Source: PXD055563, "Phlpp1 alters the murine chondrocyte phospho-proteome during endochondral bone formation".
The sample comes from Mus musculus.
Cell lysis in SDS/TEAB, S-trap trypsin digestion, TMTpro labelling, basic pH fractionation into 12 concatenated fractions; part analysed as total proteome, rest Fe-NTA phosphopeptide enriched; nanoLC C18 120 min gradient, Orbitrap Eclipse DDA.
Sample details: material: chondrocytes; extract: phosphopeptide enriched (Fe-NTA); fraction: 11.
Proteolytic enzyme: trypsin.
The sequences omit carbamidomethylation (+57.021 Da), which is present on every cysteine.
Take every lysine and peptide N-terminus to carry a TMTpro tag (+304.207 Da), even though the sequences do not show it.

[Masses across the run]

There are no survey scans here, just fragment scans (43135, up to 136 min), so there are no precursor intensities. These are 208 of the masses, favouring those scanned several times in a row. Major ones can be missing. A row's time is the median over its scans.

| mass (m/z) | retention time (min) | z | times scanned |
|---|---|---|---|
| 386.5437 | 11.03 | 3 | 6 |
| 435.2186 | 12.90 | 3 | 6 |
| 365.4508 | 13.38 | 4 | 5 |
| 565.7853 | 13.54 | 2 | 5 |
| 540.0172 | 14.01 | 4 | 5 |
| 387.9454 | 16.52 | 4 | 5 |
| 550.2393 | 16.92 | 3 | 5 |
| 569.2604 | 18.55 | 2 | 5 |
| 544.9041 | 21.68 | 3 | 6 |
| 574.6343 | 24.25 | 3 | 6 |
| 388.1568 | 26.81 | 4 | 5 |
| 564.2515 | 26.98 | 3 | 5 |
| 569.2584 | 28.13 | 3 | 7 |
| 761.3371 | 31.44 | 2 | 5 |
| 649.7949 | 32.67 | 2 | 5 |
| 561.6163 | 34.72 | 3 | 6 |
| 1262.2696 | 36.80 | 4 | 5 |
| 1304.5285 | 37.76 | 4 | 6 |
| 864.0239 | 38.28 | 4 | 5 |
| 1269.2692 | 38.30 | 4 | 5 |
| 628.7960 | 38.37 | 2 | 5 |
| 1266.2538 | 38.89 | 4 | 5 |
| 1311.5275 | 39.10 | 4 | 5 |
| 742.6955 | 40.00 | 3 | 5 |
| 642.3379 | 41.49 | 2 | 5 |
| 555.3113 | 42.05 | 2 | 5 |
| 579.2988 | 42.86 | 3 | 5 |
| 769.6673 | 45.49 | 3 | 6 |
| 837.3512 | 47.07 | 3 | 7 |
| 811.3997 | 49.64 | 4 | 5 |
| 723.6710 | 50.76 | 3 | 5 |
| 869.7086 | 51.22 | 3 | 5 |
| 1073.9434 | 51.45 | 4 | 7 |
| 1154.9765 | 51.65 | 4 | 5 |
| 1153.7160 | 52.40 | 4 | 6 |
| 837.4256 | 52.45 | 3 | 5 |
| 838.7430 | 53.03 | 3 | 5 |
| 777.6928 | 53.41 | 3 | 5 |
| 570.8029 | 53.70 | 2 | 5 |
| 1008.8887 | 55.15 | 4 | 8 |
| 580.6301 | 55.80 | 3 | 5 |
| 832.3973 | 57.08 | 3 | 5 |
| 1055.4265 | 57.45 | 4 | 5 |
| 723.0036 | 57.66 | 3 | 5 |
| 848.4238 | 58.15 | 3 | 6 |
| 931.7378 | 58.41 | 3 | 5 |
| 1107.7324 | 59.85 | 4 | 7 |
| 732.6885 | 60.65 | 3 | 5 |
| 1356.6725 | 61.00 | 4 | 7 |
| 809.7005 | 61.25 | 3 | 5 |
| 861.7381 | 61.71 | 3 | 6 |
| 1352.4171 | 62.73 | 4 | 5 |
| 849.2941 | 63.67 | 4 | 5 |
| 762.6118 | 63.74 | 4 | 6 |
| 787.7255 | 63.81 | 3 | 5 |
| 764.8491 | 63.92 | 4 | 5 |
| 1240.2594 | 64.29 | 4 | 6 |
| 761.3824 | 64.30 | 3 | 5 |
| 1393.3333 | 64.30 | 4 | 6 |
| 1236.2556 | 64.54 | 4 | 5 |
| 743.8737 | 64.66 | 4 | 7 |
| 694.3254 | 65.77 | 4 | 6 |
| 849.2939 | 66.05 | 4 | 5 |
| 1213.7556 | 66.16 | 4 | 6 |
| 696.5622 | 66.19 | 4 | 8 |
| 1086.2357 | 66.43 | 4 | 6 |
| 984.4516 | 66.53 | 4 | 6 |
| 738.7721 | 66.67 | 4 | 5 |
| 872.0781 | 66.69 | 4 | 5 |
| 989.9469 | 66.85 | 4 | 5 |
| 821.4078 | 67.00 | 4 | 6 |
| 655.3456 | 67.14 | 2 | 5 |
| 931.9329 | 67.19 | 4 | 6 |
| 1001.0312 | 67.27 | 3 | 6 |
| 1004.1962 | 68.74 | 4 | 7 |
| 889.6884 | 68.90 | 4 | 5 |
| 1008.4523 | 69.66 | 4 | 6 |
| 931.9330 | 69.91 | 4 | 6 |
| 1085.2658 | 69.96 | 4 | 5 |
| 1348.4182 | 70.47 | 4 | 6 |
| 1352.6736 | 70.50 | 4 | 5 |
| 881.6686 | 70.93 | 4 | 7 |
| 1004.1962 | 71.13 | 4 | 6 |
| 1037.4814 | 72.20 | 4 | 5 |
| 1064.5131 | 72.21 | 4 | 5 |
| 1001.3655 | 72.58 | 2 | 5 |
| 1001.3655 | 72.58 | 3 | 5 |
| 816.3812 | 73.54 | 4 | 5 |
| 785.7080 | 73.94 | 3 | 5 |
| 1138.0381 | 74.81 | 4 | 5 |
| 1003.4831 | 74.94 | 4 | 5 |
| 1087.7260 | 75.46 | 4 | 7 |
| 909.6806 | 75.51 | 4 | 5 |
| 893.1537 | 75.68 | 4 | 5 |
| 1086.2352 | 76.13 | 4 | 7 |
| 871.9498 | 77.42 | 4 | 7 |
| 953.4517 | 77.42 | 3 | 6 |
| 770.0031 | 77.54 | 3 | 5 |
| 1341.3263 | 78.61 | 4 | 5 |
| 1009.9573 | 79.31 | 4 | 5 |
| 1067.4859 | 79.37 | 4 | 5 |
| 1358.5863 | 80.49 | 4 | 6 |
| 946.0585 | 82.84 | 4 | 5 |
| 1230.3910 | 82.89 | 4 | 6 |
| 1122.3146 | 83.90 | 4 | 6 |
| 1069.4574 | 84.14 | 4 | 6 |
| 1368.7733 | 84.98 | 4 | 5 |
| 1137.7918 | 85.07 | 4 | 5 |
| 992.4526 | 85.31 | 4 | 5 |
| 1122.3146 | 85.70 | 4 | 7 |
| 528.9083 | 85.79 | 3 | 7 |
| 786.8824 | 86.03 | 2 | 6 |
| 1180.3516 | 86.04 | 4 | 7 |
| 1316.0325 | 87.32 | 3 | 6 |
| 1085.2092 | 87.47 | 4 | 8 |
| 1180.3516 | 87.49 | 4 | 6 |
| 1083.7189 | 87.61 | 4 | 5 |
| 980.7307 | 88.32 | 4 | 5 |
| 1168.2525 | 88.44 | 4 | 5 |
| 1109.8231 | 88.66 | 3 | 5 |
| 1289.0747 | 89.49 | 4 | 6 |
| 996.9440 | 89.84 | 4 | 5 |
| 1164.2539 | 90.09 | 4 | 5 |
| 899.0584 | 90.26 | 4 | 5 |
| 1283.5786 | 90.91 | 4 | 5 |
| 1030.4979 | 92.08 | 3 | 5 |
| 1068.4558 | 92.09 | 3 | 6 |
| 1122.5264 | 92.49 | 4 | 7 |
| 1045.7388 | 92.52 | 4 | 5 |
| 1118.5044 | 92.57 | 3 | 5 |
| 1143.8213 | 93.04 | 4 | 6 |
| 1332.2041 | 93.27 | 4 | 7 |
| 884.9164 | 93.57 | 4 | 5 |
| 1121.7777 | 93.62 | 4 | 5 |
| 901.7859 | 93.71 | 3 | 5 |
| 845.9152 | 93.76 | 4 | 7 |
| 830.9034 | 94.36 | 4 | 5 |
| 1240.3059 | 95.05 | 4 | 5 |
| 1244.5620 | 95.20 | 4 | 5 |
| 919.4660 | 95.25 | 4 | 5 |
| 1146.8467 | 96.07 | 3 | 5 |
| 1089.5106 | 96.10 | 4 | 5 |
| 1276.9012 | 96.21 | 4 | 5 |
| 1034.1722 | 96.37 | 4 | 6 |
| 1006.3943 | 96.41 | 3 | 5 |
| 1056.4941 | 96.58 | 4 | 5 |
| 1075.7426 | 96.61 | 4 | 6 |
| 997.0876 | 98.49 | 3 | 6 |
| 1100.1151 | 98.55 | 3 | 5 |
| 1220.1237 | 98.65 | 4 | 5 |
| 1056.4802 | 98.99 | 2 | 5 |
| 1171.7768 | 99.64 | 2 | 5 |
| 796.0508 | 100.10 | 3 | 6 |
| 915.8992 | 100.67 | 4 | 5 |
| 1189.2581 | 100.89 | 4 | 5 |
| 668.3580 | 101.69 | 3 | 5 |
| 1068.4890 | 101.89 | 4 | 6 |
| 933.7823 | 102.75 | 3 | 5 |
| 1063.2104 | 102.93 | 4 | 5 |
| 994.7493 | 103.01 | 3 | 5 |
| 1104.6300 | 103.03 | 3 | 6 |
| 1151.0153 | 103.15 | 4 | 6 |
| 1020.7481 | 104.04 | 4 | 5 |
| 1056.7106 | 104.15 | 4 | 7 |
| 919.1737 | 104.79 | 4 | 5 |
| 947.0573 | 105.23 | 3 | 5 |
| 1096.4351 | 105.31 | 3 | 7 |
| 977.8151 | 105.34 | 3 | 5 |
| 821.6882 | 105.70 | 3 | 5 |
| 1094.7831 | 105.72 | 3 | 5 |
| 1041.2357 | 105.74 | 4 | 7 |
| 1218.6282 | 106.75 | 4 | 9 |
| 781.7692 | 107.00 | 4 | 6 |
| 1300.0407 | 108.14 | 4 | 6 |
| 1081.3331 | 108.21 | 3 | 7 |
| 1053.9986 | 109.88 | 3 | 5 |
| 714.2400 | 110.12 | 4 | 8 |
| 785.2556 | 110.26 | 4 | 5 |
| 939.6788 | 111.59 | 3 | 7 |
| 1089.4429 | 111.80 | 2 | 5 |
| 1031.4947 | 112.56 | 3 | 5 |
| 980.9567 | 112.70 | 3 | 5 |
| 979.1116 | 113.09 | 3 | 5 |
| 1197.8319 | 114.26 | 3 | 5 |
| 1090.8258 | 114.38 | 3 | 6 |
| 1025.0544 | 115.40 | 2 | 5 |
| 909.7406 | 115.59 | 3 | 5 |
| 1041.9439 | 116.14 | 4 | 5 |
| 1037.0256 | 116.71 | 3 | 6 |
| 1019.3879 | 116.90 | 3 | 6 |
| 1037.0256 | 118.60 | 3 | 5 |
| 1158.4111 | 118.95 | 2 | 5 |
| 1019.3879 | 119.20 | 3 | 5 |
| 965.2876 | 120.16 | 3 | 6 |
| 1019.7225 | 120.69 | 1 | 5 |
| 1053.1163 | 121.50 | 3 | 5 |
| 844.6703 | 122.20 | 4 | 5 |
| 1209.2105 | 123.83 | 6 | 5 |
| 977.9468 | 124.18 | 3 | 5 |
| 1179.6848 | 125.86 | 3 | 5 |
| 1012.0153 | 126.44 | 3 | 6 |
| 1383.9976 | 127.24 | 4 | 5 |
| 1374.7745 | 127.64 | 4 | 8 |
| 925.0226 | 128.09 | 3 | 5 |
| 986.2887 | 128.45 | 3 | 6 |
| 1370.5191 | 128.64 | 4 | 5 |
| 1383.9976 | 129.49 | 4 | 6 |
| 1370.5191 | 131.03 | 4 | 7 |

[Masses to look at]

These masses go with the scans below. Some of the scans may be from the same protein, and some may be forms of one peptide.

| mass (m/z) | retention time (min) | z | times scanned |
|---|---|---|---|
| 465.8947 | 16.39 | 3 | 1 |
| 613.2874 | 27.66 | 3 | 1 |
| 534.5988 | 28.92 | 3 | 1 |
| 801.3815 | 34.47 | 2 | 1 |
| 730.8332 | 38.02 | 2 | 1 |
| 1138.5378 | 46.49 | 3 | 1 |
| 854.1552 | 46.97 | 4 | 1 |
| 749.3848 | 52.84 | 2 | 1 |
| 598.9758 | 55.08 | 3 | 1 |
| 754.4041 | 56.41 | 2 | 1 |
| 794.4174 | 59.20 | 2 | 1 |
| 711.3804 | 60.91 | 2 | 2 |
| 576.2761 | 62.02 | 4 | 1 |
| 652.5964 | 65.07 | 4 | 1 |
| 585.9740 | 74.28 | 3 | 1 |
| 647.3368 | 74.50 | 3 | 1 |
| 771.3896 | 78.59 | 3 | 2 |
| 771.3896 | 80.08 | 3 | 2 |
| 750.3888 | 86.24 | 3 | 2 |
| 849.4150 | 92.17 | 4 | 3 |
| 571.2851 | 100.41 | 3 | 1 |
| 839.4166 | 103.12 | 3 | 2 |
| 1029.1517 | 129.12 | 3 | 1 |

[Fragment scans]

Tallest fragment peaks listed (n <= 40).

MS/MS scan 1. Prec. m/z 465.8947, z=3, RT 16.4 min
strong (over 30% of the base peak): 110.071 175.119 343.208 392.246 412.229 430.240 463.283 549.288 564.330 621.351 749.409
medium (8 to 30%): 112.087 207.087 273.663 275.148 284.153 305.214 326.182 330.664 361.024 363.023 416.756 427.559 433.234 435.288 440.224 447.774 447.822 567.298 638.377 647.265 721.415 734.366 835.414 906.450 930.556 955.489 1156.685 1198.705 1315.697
Peptide: SATGQHS[Phospho]PAR
Estimated confidence: secure, 99%
Source protein: Coiled-coil domain-containing protein 92 (Ccdc92, Q8VDN4)
Fragment assignments: 175.119 y1 +R | 343.208 y3 +PA | 647.265 y5 +HS[Phospho] | 392.246 b1 +S | 463.283 b2 +A | 564.330 b3 +T | 621.351 b4 +G | 749.409 b5 +Q | 326.182 y3-NH3 | 412.229 y4-H3PO4 | 549.288 y5-H3PO4 | 275.148 y5-H3PO4^2+ | 734.366 y7-H3PO4 | 835.414 y8-H3PO4 | 906.450 y9-H3PO4 | 955.489 b7-H3PO4 | 435.288 a2 | 721.415 a5 | 433.234 p-H3PO4^3+ | 110.071 imm(H) | 112.087 imm(R-NH3) | 305.214 cleaved tag

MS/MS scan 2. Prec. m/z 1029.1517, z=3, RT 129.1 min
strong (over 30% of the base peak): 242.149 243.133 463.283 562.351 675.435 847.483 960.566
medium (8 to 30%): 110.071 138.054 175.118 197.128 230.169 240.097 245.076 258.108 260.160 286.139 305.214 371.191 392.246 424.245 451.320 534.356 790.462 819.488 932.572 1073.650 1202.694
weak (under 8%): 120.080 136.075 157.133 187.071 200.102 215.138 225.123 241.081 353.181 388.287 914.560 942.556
Peptide: SAVLDGILEQLEDEDNS[Phospho]DGEQALQL
Estimated confidence: probable, 90%
Source protein: Probable RNA-binding protein 19 (Rbm19, Q8R3C6)
Fragment assignments: 260.160 y2 +QL | 392.246 b1 +S | 463.283 b2 +A | 562.351 b3 +V | 675.435 b4 +L | 790.462 b5 +D | 847.483 b6 +G | 960.566 b7 +I | 1073.650 b8 +L | 1202.694 b9 +E | 242.149 y2-H2O | 243.133 y2-NH3 | 942.556 b7-H2O | 534.356 a3 | 819.488 a6 | 932.572 a7 | 187.071 int GE | 200.102 int QA | 240.097 int EQ-H2O | 245.076 int ED | 258.108 int EQ | 286.139 int LDG | 353.181 int LEQ-H2O | 371.191 int LEQ | 305.214 cleaved tag

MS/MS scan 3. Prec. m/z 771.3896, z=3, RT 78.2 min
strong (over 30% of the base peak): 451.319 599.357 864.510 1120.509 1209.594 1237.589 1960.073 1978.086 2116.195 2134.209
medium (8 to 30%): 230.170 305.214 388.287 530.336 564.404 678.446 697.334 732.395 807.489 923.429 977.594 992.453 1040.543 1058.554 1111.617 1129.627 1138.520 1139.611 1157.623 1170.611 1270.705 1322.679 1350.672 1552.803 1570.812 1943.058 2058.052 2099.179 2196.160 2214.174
Peptide: S[Phospho]RS[Phospho]PESQVIGENIK
Estimated confidence: probable, 85%
Runners-up: SRS[Phospho]PES[Phospho]QVIGENIK [outside chance, 10%]
Same sequence; the site is what is uncertain.
Source protein: Zinc finger Ran-binding domain-containing protein 2 (Zranb2, D3Z4U0)
Fragment assignments (top candidate): 451.319 y1 +K | 564.404 y2 +I | 678.446 y3 +N | 807.489 y4 +E | 864.510 y5 +G | 977.594 y6 +I | 530.336 b2-H3PO4 | 697.334 b3-H3PO4 | 923.429 b5-H3PO4 | 1138.520 b7-H3PO4 | 1237.589 b8-H3PO4 | 1350.672 b9-H3PO4 | 305.214 cleaved tag

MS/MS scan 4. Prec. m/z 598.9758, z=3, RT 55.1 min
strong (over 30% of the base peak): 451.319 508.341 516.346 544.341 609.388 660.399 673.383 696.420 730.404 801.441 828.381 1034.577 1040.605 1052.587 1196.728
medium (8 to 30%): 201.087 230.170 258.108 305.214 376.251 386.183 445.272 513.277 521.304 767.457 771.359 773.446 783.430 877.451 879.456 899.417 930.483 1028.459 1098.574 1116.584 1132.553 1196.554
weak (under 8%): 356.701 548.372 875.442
Peptide: AS[Phospho]VEGAEASTGK
Estimated confidence: secure, 99%
Source protein: Probable RNA-binding protein 19 (Rbm19, Q8R3C6)
Fragment assignments: 451.319 y1 +K | 508.341 y2 +G | 609.388 y3 +T | 696.420 y4 +S | 767.457 y5 +A | 376.251 b1 +A | 771.359 b4 +S[Phospho]VE | 828.381 b5 +G | 899.417 b6 +A | 1028.459 b7 +E | 445.272 b2-H3PO4 | 544.341 b3-H3PO4 | 673.383 b4-H3PO4 | 730.404 b5-H3PO4 | 801.441 b6-H3PO4 | 930.483 b7-H3PO4 | 201.087 int AE | 258.108 int EGA | 305.214 cleaved tag

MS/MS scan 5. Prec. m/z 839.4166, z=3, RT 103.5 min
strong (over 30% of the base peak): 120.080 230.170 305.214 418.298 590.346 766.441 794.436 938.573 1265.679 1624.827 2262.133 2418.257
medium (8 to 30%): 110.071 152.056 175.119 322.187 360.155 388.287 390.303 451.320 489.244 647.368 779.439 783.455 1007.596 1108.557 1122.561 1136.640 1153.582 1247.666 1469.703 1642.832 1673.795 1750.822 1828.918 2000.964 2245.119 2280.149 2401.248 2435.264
Peptide: IGDGFPFDEES[Phospho]PSKFR
Estimated confidence: secure, 99%
Source protein: DNA helicase B (Helb, Q6NVF4)
Fragment assignments: 175.119 y1 +R | 322.187 y2 +F | 938.573 y5 +PSK | 418.298 b1 +I | 590.346 b3 +GD | 647.368 b4 +G | 794.436 b5 +F | 1153.582 b8 +PFD | 1007.596 y6-H3PO4 | 1136.640 y7-H3PO4 | 1265.679 y8-H3PO4 | 1624.827 y11-H3PO4 | 1828.918 y13-H3PO4 | 2000.964 y15-H3PO4 | 390.303 a1 | 766.441 a5 | 360.155 int PFD | 120.080 imm(F) | 305.214 cleaved tag

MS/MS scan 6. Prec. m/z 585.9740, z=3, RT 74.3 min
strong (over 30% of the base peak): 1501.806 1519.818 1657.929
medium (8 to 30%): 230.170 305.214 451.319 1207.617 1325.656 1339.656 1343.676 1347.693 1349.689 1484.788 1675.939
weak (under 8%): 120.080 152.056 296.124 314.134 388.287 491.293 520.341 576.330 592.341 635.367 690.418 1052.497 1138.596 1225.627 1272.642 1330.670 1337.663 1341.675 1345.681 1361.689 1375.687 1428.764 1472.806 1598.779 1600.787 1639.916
Peptide: WTFQRDS[Phospho]K
Estimated confidence: probable, 90%
Source protein: Rho GTPase-activating protein 7 (Dlc1, Q9R0Z9)
Fragment assignments: 451.319 y1 +K | 491.293 b1 +W | 592.341 b2 +T | 1138.596 b6 | 520.341 y2-H3PO4 | 635.367 y3-H3PO4 | 1207.617 b7-H3PO4 | 120.080 imm(F) | 305.214 cleaved tag

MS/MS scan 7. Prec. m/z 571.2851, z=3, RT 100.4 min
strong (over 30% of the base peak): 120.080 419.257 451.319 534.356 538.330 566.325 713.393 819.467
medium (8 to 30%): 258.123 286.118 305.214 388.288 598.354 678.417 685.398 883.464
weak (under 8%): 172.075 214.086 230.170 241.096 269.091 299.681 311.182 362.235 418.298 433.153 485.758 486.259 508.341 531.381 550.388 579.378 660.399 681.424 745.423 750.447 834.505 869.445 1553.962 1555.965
Peptide: GGFFS[Phospho]SFM[Oxidation]K
Estimated confidence: uncertain, 55%
Runners-up: GGFFSS[Phospho]FM[Oxidation]K [uncertain, 45%]
Same sequence; the site is what is uncertain.
Source protein: Tyrosine-protein kinase ABL2 (Abl2, Q4JIM5)
Fragment assignments (top candidate): 451.319 y1 +K | 598.354 y2 +M[Oxidation] | 299.681 y2^2+ | 745.423 y3 +F | 362.235 b1 +G | 419.257 b2 +G | 566.325 b3 +F | 713.393 b4 +F | 534.356 y2-CH4SO | 681.424 y3-CH4SO | 869.445 b6-H3PO4 | 538.330 a3 | 685.398 a4 | 120.080 imm(F) | 305.214 cleaved tag

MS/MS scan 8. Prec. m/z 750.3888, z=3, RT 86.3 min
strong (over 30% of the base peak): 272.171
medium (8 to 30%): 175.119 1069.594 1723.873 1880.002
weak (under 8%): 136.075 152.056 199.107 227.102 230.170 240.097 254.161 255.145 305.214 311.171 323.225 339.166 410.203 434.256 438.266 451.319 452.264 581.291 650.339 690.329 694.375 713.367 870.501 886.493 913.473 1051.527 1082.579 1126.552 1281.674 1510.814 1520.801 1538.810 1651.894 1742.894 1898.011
Peptide: EAIREPS[Phospho]PDGSLILDPR
Estimated confidence: secure, 99%
Source protein: Family with sequence similarity 149, member B (Fam149b, A0A2C9F2B4)
Fragment assignments: 175.119 y1 +R | 272.171 y2 +P | 870.501 y8 | 1082.579 y10 +PD | 434.256 b1 +E | 452.264 b5^2+ | 690.329 b9^2+ | 254.161 y2-H2O | 255.145 y2-NH3 | 886.493 b5-NH3 | 1069.594 b7-H3PO4 | 1281.674 b9-H3PO4 | 713.367 b11-H3PO4^2+ | 1538.810 b12-H3PO4 | 1651.894 b13-H3PO4 | 1880.002 b15-H3PO4 | 199.107 int EP-CO | 227.102 int EP | 305.214 cleaved tag

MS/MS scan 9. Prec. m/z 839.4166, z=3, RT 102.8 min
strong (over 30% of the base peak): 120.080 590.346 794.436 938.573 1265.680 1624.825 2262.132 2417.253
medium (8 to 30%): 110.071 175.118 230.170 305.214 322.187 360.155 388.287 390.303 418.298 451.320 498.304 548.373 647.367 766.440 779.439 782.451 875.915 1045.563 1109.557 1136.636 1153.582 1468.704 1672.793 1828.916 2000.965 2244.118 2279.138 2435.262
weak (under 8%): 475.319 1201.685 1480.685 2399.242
Same precursor as scan 5. Recurring here: scan 5's b1, b3, b4, b5, b8, y1, y2 and y5.
Peptide: IGDGFPFDEES[Phospho]PSKFR
Estimated confidence: secure, 99%
Source protein: DNA helicase B (Helb, Q6NVF4)
Fragment assignments: 175.118 y1 +R | 322.187 y2 +F | 938.573 y5 +PSK | 418.298 b1 +I | 475.319 b2 +G | 590.346 b3 +D | 647.367 b4 +G | 794.436 b5 +F | 1153.582 b8 +PFD | 1136.636 y7-H3PO4 | 1265.680 y8-H3PO4 | 1624.825 y11-H3PO4 | 1828.916 y13-H3PO4 | 2000.965 y15-H3PO4 | 1480.685 b11-H3PO4 | 390.303 a1 | 766.440 a5 | 360.155 int PFD | 120.080 imm(F) | 305.214 cleaved tag

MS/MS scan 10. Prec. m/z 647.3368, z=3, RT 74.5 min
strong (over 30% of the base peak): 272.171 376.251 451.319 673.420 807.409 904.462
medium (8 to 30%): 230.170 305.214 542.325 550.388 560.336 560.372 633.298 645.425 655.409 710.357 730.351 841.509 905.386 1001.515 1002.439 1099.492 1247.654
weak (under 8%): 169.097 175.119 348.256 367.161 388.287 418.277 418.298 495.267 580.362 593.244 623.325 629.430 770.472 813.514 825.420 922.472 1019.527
Peptide: APSLPAPPPSGAPGS[Phospho]PR
Estimated confidence: secure, 99%
Source protein: Ankyrin repeat domain 34A (Ankrd34a, B2RW11)
Fragment assignments: 175.119 y1 +R | 272.171 y2 +P | 593.244 y5 +PGS[Phospho] | 905.386 y9 | 1002.439 y10 +P | 1099.492 y11 +P | 376.251 b1 +A | 560.336 b3 +PS | 673.420 b4 +L | 770.472 b5 +P | 841.509 b6 +A | 495.267 y5-H3PO4 | 623.325 y7-H3PO4 | 710.357 y8-H3PO4 | 807.409 y9-H3PO4 | 904.462 y10-H3PO4 | 1001.515 y11-H3PO4 | 542.325 b3-H2O | 655.409 b4-H2O | 348.256 a1 | 645.425 a4 | 813.514 a6 | 169.097 int PA | 305.214 cleaved tag

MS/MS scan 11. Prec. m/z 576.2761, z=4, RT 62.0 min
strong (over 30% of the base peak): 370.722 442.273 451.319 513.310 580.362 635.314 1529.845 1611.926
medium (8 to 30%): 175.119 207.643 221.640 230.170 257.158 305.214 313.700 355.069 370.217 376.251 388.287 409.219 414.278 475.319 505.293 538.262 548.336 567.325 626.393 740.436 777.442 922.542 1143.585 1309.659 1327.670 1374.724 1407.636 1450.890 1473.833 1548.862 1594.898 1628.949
Peptide: HPS[Phospho]YRSEPSLEPESFR
Estimated confidence: uncertain, 40%
Runners-up: HPSYRS[Phospho]EPSLEPESFR [outside chance, 25%]; HPSYRSEPS[Phospho]LEPESFR [outside chance, 25%]
Same sequence; the site is what is uncertain.
Source protein: Palmitoyltransferase ZDHHC5 (Zdhhc5, Q8VDZ4)
Fragment assignments (top candidate): 175.119 y1 +R | 409.219 y3 +SF | 538.262 y4 +E | 635.314 y5 +P | 442.273 b1 +H | 221.640 b1^2+ | 1143.585 b7-H3PO4 | 1327.670 b9-H3PO4 | 1407.636 b9-H2O | 414.278 a1 | 305.214 cleaved tag

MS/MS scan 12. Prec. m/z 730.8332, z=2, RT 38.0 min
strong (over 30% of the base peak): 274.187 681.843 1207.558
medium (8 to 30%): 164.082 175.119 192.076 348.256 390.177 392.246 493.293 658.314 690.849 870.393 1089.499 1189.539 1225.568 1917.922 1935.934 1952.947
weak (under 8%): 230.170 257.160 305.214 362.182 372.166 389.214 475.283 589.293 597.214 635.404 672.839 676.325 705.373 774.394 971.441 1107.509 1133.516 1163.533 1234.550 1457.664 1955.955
Peptide: STPDS[Phospho]AEDVR
Estimated confidence: secure, 99%
Source protein: Alpha-2-HS-glycoprotein (Ahsg, P29699)
Fragment assignments: 175.119 y1 +R | 274.187 y2 +V | 389.214 y3 +D | 589.293 y5 +AE | 392.246 b1 +S | 493.293 b2 +T | 705.373 b4 +PD | 257.160 y2-NH3 | 658.314 y6-H3PO4 | 870.393 y8-H3PO4 | 971.441 y9-H3PO4 | 475.283 b2-H2O | 774.394 b5-H3PO4 | 1089.499 b8-H3PO4 | 681.843 p-H3PO4^2+ | 305.214 cleaved tag

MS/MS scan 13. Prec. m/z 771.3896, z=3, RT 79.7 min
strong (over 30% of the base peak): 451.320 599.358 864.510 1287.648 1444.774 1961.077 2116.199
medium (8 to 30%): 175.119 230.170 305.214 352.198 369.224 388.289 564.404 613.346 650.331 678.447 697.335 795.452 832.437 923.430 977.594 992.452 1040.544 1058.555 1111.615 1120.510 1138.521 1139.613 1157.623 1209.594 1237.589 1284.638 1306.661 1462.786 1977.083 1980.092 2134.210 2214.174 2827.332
The same precursor as scan 3. The peaks in common include scan 3's y1, y2, y3, y5 and y6.
Peptide: S[Phospho]RS[Phospho]PESQVIGENIK
Estimated confidence: probable, 90%
Runners-up: SRS[Phospho]PES[Phospho]QVIGENIK [outside chance, 5%]
Same sequence; the site is what is uncertain.
Source protein: Zinc finger Ran-binding domain-containing protein 2 (Zranb2, D3Z4U0)
Fragment assignments (top candidate): 451.320 y1 +K | 564.404 y2 +I | 678.447 y3 +N | 864.510 y5 +GE | 977.594 y6 +I | 697.335 b3-H3PO4 | 923.430 b5-H3PO4 | 1138.521 b7-H3PO4 | 1237.589 b8-H3PO4 | 305.214 cleaved tag

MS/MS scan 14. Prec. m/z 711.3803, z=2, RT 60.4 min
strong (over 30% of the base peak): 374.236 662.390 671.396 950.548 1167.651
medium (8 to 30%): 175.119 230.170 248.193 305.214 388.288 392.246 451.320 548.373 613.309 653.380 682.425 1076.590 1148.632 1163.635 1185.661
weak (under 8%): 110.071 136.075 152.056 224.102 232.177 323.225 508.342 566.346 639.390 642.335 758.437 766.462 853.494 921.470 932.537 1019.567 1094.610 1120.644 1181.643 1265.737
Peptide: S[Phospho]PSLDSK
Estimated confidence: uncertain, 60%
Runners-up: S[Phospho]PSLSDK [outside chance, 30%]; S[Phospho]SPTVDK [outside chance, 5%]
Source protein: Tetraspanin 9 (Tspan9, D3YXN7), if the peptide is right
Fragment assignments (top candidate): 451.320 y1 +K | 653.380 y3 +DS | 766.462 y4 +L | 853.494 y5 +S | 950.548 y6 +P | 932.537 y6-H2O | 662.390 p-H3PO4^2+ | 305.214 cleaved tag

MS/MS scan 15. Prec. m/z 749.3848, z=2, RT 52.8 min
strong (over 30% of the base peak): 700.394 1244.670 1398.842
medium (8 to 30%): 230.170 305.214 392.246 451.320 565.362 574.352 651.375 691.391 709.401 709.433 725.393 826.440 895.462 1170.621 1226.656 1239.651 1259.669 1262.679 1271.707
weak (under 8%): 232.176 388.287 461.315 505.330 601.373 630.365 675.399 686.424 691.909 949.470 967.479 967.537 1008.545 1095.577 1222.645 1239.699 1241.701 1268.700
Peptide: SLS[Phospho]TCNK
Estimated confidence: secure, 98%
Source protein: Rho GTPase-activating protein 7 (Dlc1, Q9R0Z9)
Fragment assignments: 451.320 y1 +K | 565.362 y2 +N | 725.393 y3 +C | 826.440 y4 +T | 392.246 b1 +S | 505.330 b2 +L | 895.462 y5-H3PO4 | 1008.545 y6-H3PO4 | 574.352 b3-H3PO4 | 675.399 b4-H3PO4 | 949.470 b6-H3PO4 | 700.394 p-H3PO4^2+ | 305.214 cleaved tag

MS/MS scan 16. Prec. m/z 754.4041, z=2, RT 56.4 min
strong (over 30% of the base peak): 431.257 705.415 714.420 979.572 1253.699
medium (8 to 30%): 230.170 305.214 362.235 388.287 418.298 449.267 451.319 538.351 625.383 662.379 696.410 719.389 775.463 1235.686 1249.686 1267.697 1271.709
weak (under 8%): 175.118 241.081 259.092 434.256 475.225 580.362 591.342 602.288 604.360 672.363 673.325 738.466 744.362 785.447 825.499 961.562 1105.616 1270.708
Peptide: GS[Phospho]PGSLSSK
Estimated confidence: secure, 99%
Source protein: Terminal uridylyltransferase 7 (Tut7, Q5BLK4)
Fragment assignments: 451.319 y1 +K | 538.351 y2 +S | 625.383 y3 +S | 738.466 y4 +L | 825.499 y5 +S | 979.572 y7 +PG | 362.235 b1 +G | 961.562 y7-H2O | 431.257 b2-H3PO4 | 672.363 b5-H3PO4 | 785.447 b6-H3PO4 | 705.415 p-H3PO4^2+ | 305.214 cleaved tag

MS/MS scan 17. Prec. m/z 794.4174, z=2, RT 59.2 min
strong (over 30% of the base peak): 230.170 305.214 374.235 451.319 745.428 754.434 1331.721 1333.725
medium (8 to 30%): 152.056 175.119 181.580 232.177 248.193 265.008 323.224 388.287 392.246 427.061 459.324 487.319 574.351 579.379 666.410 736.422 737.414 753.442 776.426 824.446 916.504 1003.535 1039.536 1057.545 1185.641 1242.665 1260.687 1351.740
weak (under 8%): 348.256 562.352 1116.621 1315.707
Peptide: S[Phospho]ISYSSQK
Estimated confidence: secure, 98%
Source protein: Palmitoyltransferase ZDHHC5 (Zdhhc5, Q8VDZ4)
Fragment assignments: 451.319 y1 +K | 579.379 y2 +Q | 666.410 y3 +S | 753.442 y4 +S | 916.504 y5 +Y | 1003.535 y6 +S | 1116.621 y7 +I | 562.352 y2-NH3 | 736.422 y4-NH3 | 487.319 b2-H3PO4 | 574.351 b3-H3PO4 | 737.414 b4-H3PO4 | 824.446 b5-H3PO4 | 1039.536 b7-H3PO4 | 745.428 p-H3PO4^2+ | 305.214 cleaved tag

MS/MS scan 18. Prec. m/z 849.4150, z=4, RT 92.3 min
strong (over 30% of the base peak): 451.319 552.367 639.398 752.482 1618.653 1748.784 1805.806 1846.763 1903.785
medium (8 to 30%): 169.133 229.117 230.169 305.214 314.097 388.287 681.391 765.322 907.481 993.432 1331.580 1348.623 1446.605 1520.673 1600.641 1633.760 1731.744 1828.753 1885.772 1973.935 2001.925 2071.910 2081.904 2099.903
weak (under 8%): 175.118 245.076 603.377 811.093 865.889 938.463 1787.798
Peptide: TRTEDS[Phospho]EQDGDLDGPVIDESVLSTK
Estimated confidence: secure, 98%
Source protein: Terminal uridylyltransferase 7 (Tut7, Q5BLK4)
Fragment assignments: 451.319 y1 +K | 552.367 y2 +T | 639.398 y3 +S | 752.482 y4 +L | 907.481 b5 | 1331.580 b8 +S[Phospho]EQ | 1446.605 b9 +D | 1618.653 b11 +GD | 1731.744 b12 +L | 1846.763 b13 +D | 1903.785 b14 +G | 2099.903 b16 +PV | 1348.623 b9-H3PO4 | 1520.673 b11-H3PO4 | 1600.641 b11-H2O | 1633.760 b12-H3PO4 | 1748.784 b13-H3PO4 | 1828.753 b13-H2O | 1805.806 b14-H3PO4 | 1885.772 b14-H2O | 2001.925 b16-H3PO4 | 2081.904 b16-H2O | 2071.910 a16 | 229.117 int DL | 245.076 int ED | 305.214 cleaved tag

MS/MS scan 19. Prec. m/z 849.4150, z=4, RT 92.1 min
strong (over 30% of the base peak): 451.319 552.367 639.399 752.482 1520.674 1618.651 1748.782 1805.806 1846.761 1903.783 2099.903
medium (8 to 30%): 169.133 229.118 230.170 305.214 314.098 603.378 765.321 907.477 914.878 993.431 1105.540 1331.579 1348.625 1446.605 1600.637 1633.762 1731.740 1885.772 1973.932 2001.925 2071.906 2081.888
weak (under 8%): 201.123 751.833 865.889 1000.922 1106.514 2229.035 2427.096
The same precursor as scan 18 and at about the same time. The peaks in common include scan 18's b12, b13, b14, b16, y1, y2, y3 and y4.
Peptide: TRTEDS[Phospho]EQDGDLDGPVIDESVLSTK
Estimated confidence: secure, 98%
Source protein: Terminal uridylyltransferase 7 (Tut7, Q5BLK4)
Fragment assignments: 451.319 y1 +K | 552.367 y2 +T | 639.399 y3 +S | 752.482 y4 +L | 907.477 b5 | 1331.579 b8 +S[Phospho]EQ | 1446.605 b9 +D | 1618.651 b11 +GD | 1731.740 b12 +L | 1846.761 b13 +D | 1903.783 b14 +G | 1000.922 b15^2+ +P | 2099.903 b16 +V | 1105.540 b7-H3PO4 | 1348.625 b9-H3PO4 | 1520.674 b11-H3PO4 | 1600.637 b11-H2O | 1633.762 b12-H3PO4 | 1748.782 b13-H3PO4 | 914.878 b13-H2O^2+ | 1805.806 b14-H3PO4 | 1885.772 b14-H2O | 2001.925 b16-H3PO4 | 2081.888 b16-H2O | 2071.906 a16 | 201.123 int LS | 229.118 int DL | 305.214 cleaved tag

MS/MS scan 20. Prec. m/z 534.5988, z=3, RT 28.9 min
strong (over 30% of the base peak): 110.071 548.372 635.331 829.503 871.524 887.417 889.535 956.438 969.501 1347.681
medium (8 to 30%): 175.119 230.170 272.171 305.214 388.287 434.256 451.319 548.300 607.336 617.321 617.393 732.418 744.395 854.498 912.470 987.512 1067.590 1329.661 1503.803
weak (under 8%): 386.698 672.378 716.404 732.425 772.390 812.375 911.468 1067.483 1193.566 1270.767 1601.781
Peptide: ENSHDS[Phospho]PK
Estimated confidence: secure, 99%
Source protein: Rho GTPase-activating protein 7 (Dlc1, Q9R0Z9)
Fragment assignments: 451.319 y1 +K | 548.372 y2 +P | 434.256 b1 +E | 548.300 b2 +N | 635.331 b3 +S | 772.390 b4 +H | 386.698 b4^2+ | 887.417 b5 +D | 617.393 y3-H3PO4 | 732.418 y4-H3PO4 | 617.321 b3-H2O | 956.438 b6-H3PO4 | 607.336 a3 | 744.395 a4 | 1601.781 p | 110.071 imm(H) | 305.214 cleaved tag

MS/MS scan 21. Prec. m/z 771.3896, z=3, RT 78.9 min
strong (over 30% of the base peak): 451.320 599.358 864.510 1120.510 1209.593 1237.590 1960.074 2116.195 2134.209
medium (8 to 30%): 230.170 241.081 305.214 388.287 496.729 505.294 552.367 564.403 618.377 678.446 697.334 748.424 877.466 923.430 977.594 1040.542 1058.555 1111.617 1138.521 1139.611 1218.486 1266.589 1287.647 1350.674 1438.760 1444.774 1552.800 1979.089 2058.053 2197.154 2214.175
The same precursor as scan 3. Recurring here: that scan's y1, y2, y3, y5 and y6.
Peptide: S[Phospho]RS[Phospho]PESQVIGENIK
Estimated confidence: probable, 95%
Source protein: Zinc finger Ran-binding domain-containing protein 2 (Zranb2, D3Z4U0)
Fragment assignments: 451.320 y1 +K | 564.403 y2 +I | 678.446 y3 +N | 864.510 y5 +GE | 977.594 y6 +I | 697.334 b3-H3PO4 | 923.430 b5-H3PO4 | 1138.521 b7-H3PO4 | 1218.486 b7-H2O | 1237.590 b8-H3PO4 | 1350.674 b9-H3PO4 | 305.214 cleaved tag

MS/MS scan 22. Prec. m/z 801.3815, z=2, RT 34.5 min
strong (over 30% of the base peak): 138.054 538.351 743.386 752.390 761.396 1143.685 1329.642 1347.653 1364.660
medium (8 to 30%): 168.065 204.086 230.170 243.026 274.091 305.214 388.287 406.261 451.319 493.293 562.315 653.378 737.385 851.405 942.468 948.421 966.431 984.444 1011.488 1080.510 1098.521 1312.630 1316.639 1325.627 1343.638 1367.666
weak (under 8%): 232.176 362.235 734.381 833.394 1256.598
Peptide: TSS[Phospho]SSDDSK
Estimated confidence: probable, 95%
Source protein: Palmitoyltransferase ZDHHC5 (Zdhhc5, Q8VDZ4)
Fragment assignments: 451.319 y1 +K | 538.351 y2 +S | 653.378 y3 +D | 942.468 y6 +SSD | 406.261 b1 +T | 493.293 b2 +S | 1011.488 y7-H3PO4 | 1098.521 y8-H3PO4 | 562.315 b3-H3PO4 | 851.405 b6-H3PO4 | 966.431 b7-H3PO4 | 752.390 p-H3PO4^2+ | 305.214 cleaved tag

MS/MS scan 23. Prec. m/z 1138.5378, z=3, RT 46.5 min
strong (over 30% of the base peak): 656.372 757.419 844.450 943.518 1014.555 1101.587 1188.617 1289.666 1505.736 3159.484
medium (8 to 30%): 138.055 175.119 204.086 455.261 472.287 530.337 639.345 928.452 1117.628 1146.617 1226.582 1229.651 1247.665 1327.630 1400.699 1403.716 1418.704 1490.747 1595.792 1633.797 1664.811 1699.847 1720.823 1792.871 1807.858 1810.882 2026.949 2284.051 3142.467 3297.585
Peptide: RS[Phospho]VSNSTQTSSSSSQSETSSAVSTPSPVTR
Estimated confidence: favoured, 75%
Runners-up: RSVS[Phospho]NSTQTSSSSSQSETSSAVSTPSPVTR [outside chance, 15%]; RSVSNS[Phospho]TQTSSSSSQSETSSAVSTPSPVTR [outside chance, 5%]
Same sequence; the site is what is uncertain.
Source protein: Rho GTPase-activating protein 7 (Dlc1, Q9R0Z9)
Fragment assignments (top candidate): 175.119 y1 +R | 472.287 y4 +PVT | 656.372 y6 +PS | 757.419 y7 +T | 844.450 y8 +S | 943.518 y9 +V | 1014.555 y10 +A | 1101.587 y11 +S | 1188.617 y12 +S | 1289.666 y13 +T | 1418.704 y14 +E | 1505.736 y15 +S | 1633.797 y16 +Q | 1720.823 y17 +S | 1807.858 y18 +S | 928.452 b5 | 455.261 y4-NH3 | 639.345 y6-NH3 | 1400.699 y14-H2O | 530.337 b2-H3PO4 | 1146.617 b8-H3PO4 | 1226.582 b8-H2O | 1247.665 b9-H3PO4 | 1327.630 b9-H2O | 1595.792 b13-H3PO4 | 1810.882 b15-H3PO4 | 2026.949 b17-H3PO4

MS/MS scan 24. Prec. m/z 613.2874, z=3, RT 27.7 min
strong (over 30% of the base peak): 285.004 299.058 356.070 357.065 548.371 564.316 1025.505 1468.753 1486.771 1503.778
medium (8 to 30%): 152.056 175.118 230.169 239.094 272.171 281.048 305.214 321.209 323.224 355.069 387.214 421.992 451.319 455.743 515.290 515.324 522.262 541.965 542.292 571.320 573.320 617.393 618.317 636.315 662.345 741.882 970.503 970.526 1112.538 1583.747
Peptide: RENS[Phospho]HDS[Phospho]PK
Estimated confidence: probable, 90%
Source protein: Rho GTPase-activating protein 7 (Dlc1, Q9R0Z9)
Fragment assignments: 451.319 y1 +K | 548.371 y2 +P | 617.393 y3-H3PO4 | 387.214 b4-H3PO4^2+ | 455.743 b5-H3PO4^2+ | 1025.505 b6-H3PO4 | 305.214 cleaved tag

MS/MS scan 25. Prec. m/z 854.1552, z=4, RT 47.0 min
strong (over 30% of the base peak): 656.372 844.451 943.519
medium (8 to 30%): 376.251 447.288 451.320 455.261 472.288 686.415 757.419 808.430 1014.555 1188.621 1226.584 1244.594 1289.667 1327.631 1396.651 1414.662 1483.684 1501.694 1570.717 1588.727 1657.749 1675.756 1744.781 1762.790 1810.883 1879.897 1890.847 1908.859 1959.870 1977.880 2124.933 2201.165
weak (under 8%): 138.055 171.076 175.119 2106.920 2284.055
Peptide: RSVSNS[Phospho]TQTSSSSSQSETSSAVSTPSPVTR
Estimated confidence: uncertain, 40%
Runners-up: RSVS[Phospho]NSTQTSSSSSQSETSSAVSTPSPVTR [outside chance, 25%]; RS[Phospho]VSNSTQTSSSSSQSETSSAVSTPSPVTR [outside chance, 15%]; RSVSNST[Phospho]QTSSSSSQSETSSAVSTPSPVTR [outside chance, 5%]
Same sequence; the site is what is uncertain.
Source protein: Rho GTPase-activating protein 7 (Dlc1, Q9R0Z9)
Fragment assignments (top candidate): 175.119 y1 +R | 472.288 y4 +PVT | 656.372 y6 +PS | 757.419 y7 +T | 844.451 y8 +S | 943.519 y9 +V | 1014.555 y10 +A | 1188.621 y12 +SS | 1289.667 y13 +T | 1244.594 b8 | 1908.859 b15 | 2124.933 b17 +SE | 455.261 y4-NH3 | 1226.584 b8-H2O | 1327.631 b9-H2O | 1414.662 b10-H2O | 1501.694 b11-H2O | 1588.727 b12-H2O | 1675.756 b13-H2O | 1762.790 b14-H2O | 1810.883 b15-H3PO4 | 1890.847 b15-H2O | 1977.880 b16-H2O | 2106.920 b17-H2O

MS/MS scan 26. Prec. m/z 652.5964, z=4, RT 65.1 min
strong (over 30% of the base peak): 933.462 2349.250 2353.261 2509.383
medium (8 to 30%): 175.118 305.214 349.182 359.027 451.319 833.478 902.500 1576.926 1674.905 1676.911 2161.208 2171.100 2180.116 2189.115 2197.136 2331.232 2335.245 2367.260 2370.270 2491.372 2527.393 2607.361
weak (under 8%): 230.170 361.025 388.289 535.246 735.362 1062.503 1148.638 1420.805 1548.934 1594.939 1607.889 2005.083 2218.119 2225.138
Peptide: LSRGDS[Phospho]LKEPTSIADSSR
Estimated confidence: secure, 99%
Source protein: Palmitoyltransferase ZDHHC5 (Zdhhc5, Q8VDZ4)
Fragment assignments: 175.118 y1 +R | 349.182 y3 +SS | 535.246 y5 +AD | 735.362 y7 +SI | 933.462 y9 +PT | 1062.503 y10 +E | 1607.889 y12 +LK | 833.478 b5 | 1674.905 b9 | 1676.911 y13-H3PO4 | 902.500 b6-H3PO4 | 1576.926 b9-H3PO4 | 2161.208 b15-H3PO4 | 2607.361 p | 305.214 cleaved tag

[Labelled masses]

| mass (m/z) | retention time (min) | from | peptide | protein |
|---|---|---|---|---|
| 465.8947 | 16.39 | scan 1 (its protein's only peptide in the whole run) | SATGQHS[Phospho]PAR | Ccdc92 (rests on one peptide) |
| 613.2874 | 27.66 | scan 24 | RENS[Phospho]HDS[Phospho]PK | Dlc1 |
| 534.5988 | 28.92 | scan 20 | ENSHDS[Phospho]PK | Dlc1 |
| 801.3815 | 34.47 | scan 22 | TSS[Phospho]SSDDSK | Zdhhc5 |
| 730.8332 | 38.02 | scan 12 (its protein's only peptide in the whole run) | STPDS[Phospho]AEDVR | Ahsg (rests on one peptide) |
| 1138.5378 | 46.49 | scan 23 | RS[Phospho]VSNSTQTSSSSSQSETSSAVSTPSPVTR (site uncertain) | Dlc1 |
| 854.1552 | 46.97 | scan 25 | RSVSNS[Phospho]TQTSSSSSQSETSSAVSTPSPVTR (site uncertain) | Dlc1 |
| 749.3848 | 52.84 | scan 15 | SLS[Phospho]TCNK | Dlc1 |
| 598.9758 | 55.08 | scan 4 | AS[Phospho]VEGAEASTGK | Rbm19 |
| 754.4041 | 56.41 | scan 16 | GS[Phospho]PGSLSSK | Tut7 |
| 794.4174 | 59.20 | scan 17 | S[Phospho]ISYSSQK | Zdhhc5 |
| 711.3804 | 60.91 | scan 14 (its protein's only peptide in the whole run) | S[Phospho]PSLDSK (uncertain) | Tspan9, if the peptide is right (rests on one peptide) |
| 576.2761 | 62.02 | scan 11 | HPS[Phospho]YRSEPSLEPESFR (site uncertain) | Zdhhc5 |
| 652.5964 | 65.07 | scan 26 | LSRGDS[Phospho]LKEPTSIADSSR | Zdhhc5 |
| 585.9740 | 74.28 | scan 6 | WTFQRDS[Phospho]K | Dlc1 |
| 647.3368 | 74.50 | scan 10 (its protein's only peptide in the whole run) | APSLPAPPPSGAPGS[Phospho]PR | Ankrd34a (rests on one peptide) |
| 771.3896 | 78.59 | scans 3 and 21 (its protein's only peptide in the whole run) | S[Phospho]RS[Phospho]PESQVIGENIK | Zranb2 (rests on one peptide) |
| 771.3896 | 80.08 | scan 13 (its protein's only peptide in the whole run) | S[Phospho]RS[Phospho]PESQVIGENIK (site uncertain) | Zranb2 (rests on one peptide) |
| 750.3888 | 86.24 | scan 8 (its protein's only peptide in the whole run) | EAIREPS[Phospho]PDGSLILDPR | Fam149b (rests on one peptide) |
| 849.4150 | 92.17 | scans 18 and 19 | TRTEDS[Phospho]EQDGDLDGPVIDESVLSTK | Tut7 |
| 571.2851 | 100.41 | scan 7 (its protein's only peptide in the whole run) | GGFFS[Phospho]SFM[Oxidation]K (site uncertain) | Abl2 (rests on one peptide) |
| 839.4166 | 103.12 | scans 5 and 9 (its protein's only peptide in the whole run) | IGDGFPFDEES[Phospho]PSKFR | Helb (rests on one peptide) |
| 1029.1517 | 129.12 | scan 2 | SAVLDGILEQLEDEDNS[Phospho]DGEQALQL | Rbm19 |

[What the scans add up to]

- Scans 2 and 4: 2 peptides of Probable RNA-binding protein 19 (Rbm19, Q8R3C6). These scans cover residues 692-703 and 928-952 of its 952 residues.
- Scans 6, 15, 20, 23, 24 and 25: 5 peptides of Rho GTPase-activating protein 7 (Dlc1, Q9R0Z9). These scans cover residues 101-108, 297-326, 329-335 and 417-425 of its 1092 residues.
- Scans 11, 17, 22 and 26: 4 peptides of Palmitoyltransferase ZDHHC5 (Zdhhc5, Q8VDZ4). These scans cover residues 375-408, 583-591 and 634-641 of its 715 residues.
- Scans 16, 18 and 19: 2 peptides of Terminal uridylyltransferase 7 (Tut7, Q5BLK4). These scans cover residues 188-212 and 1467-1475 of its 1491 residues.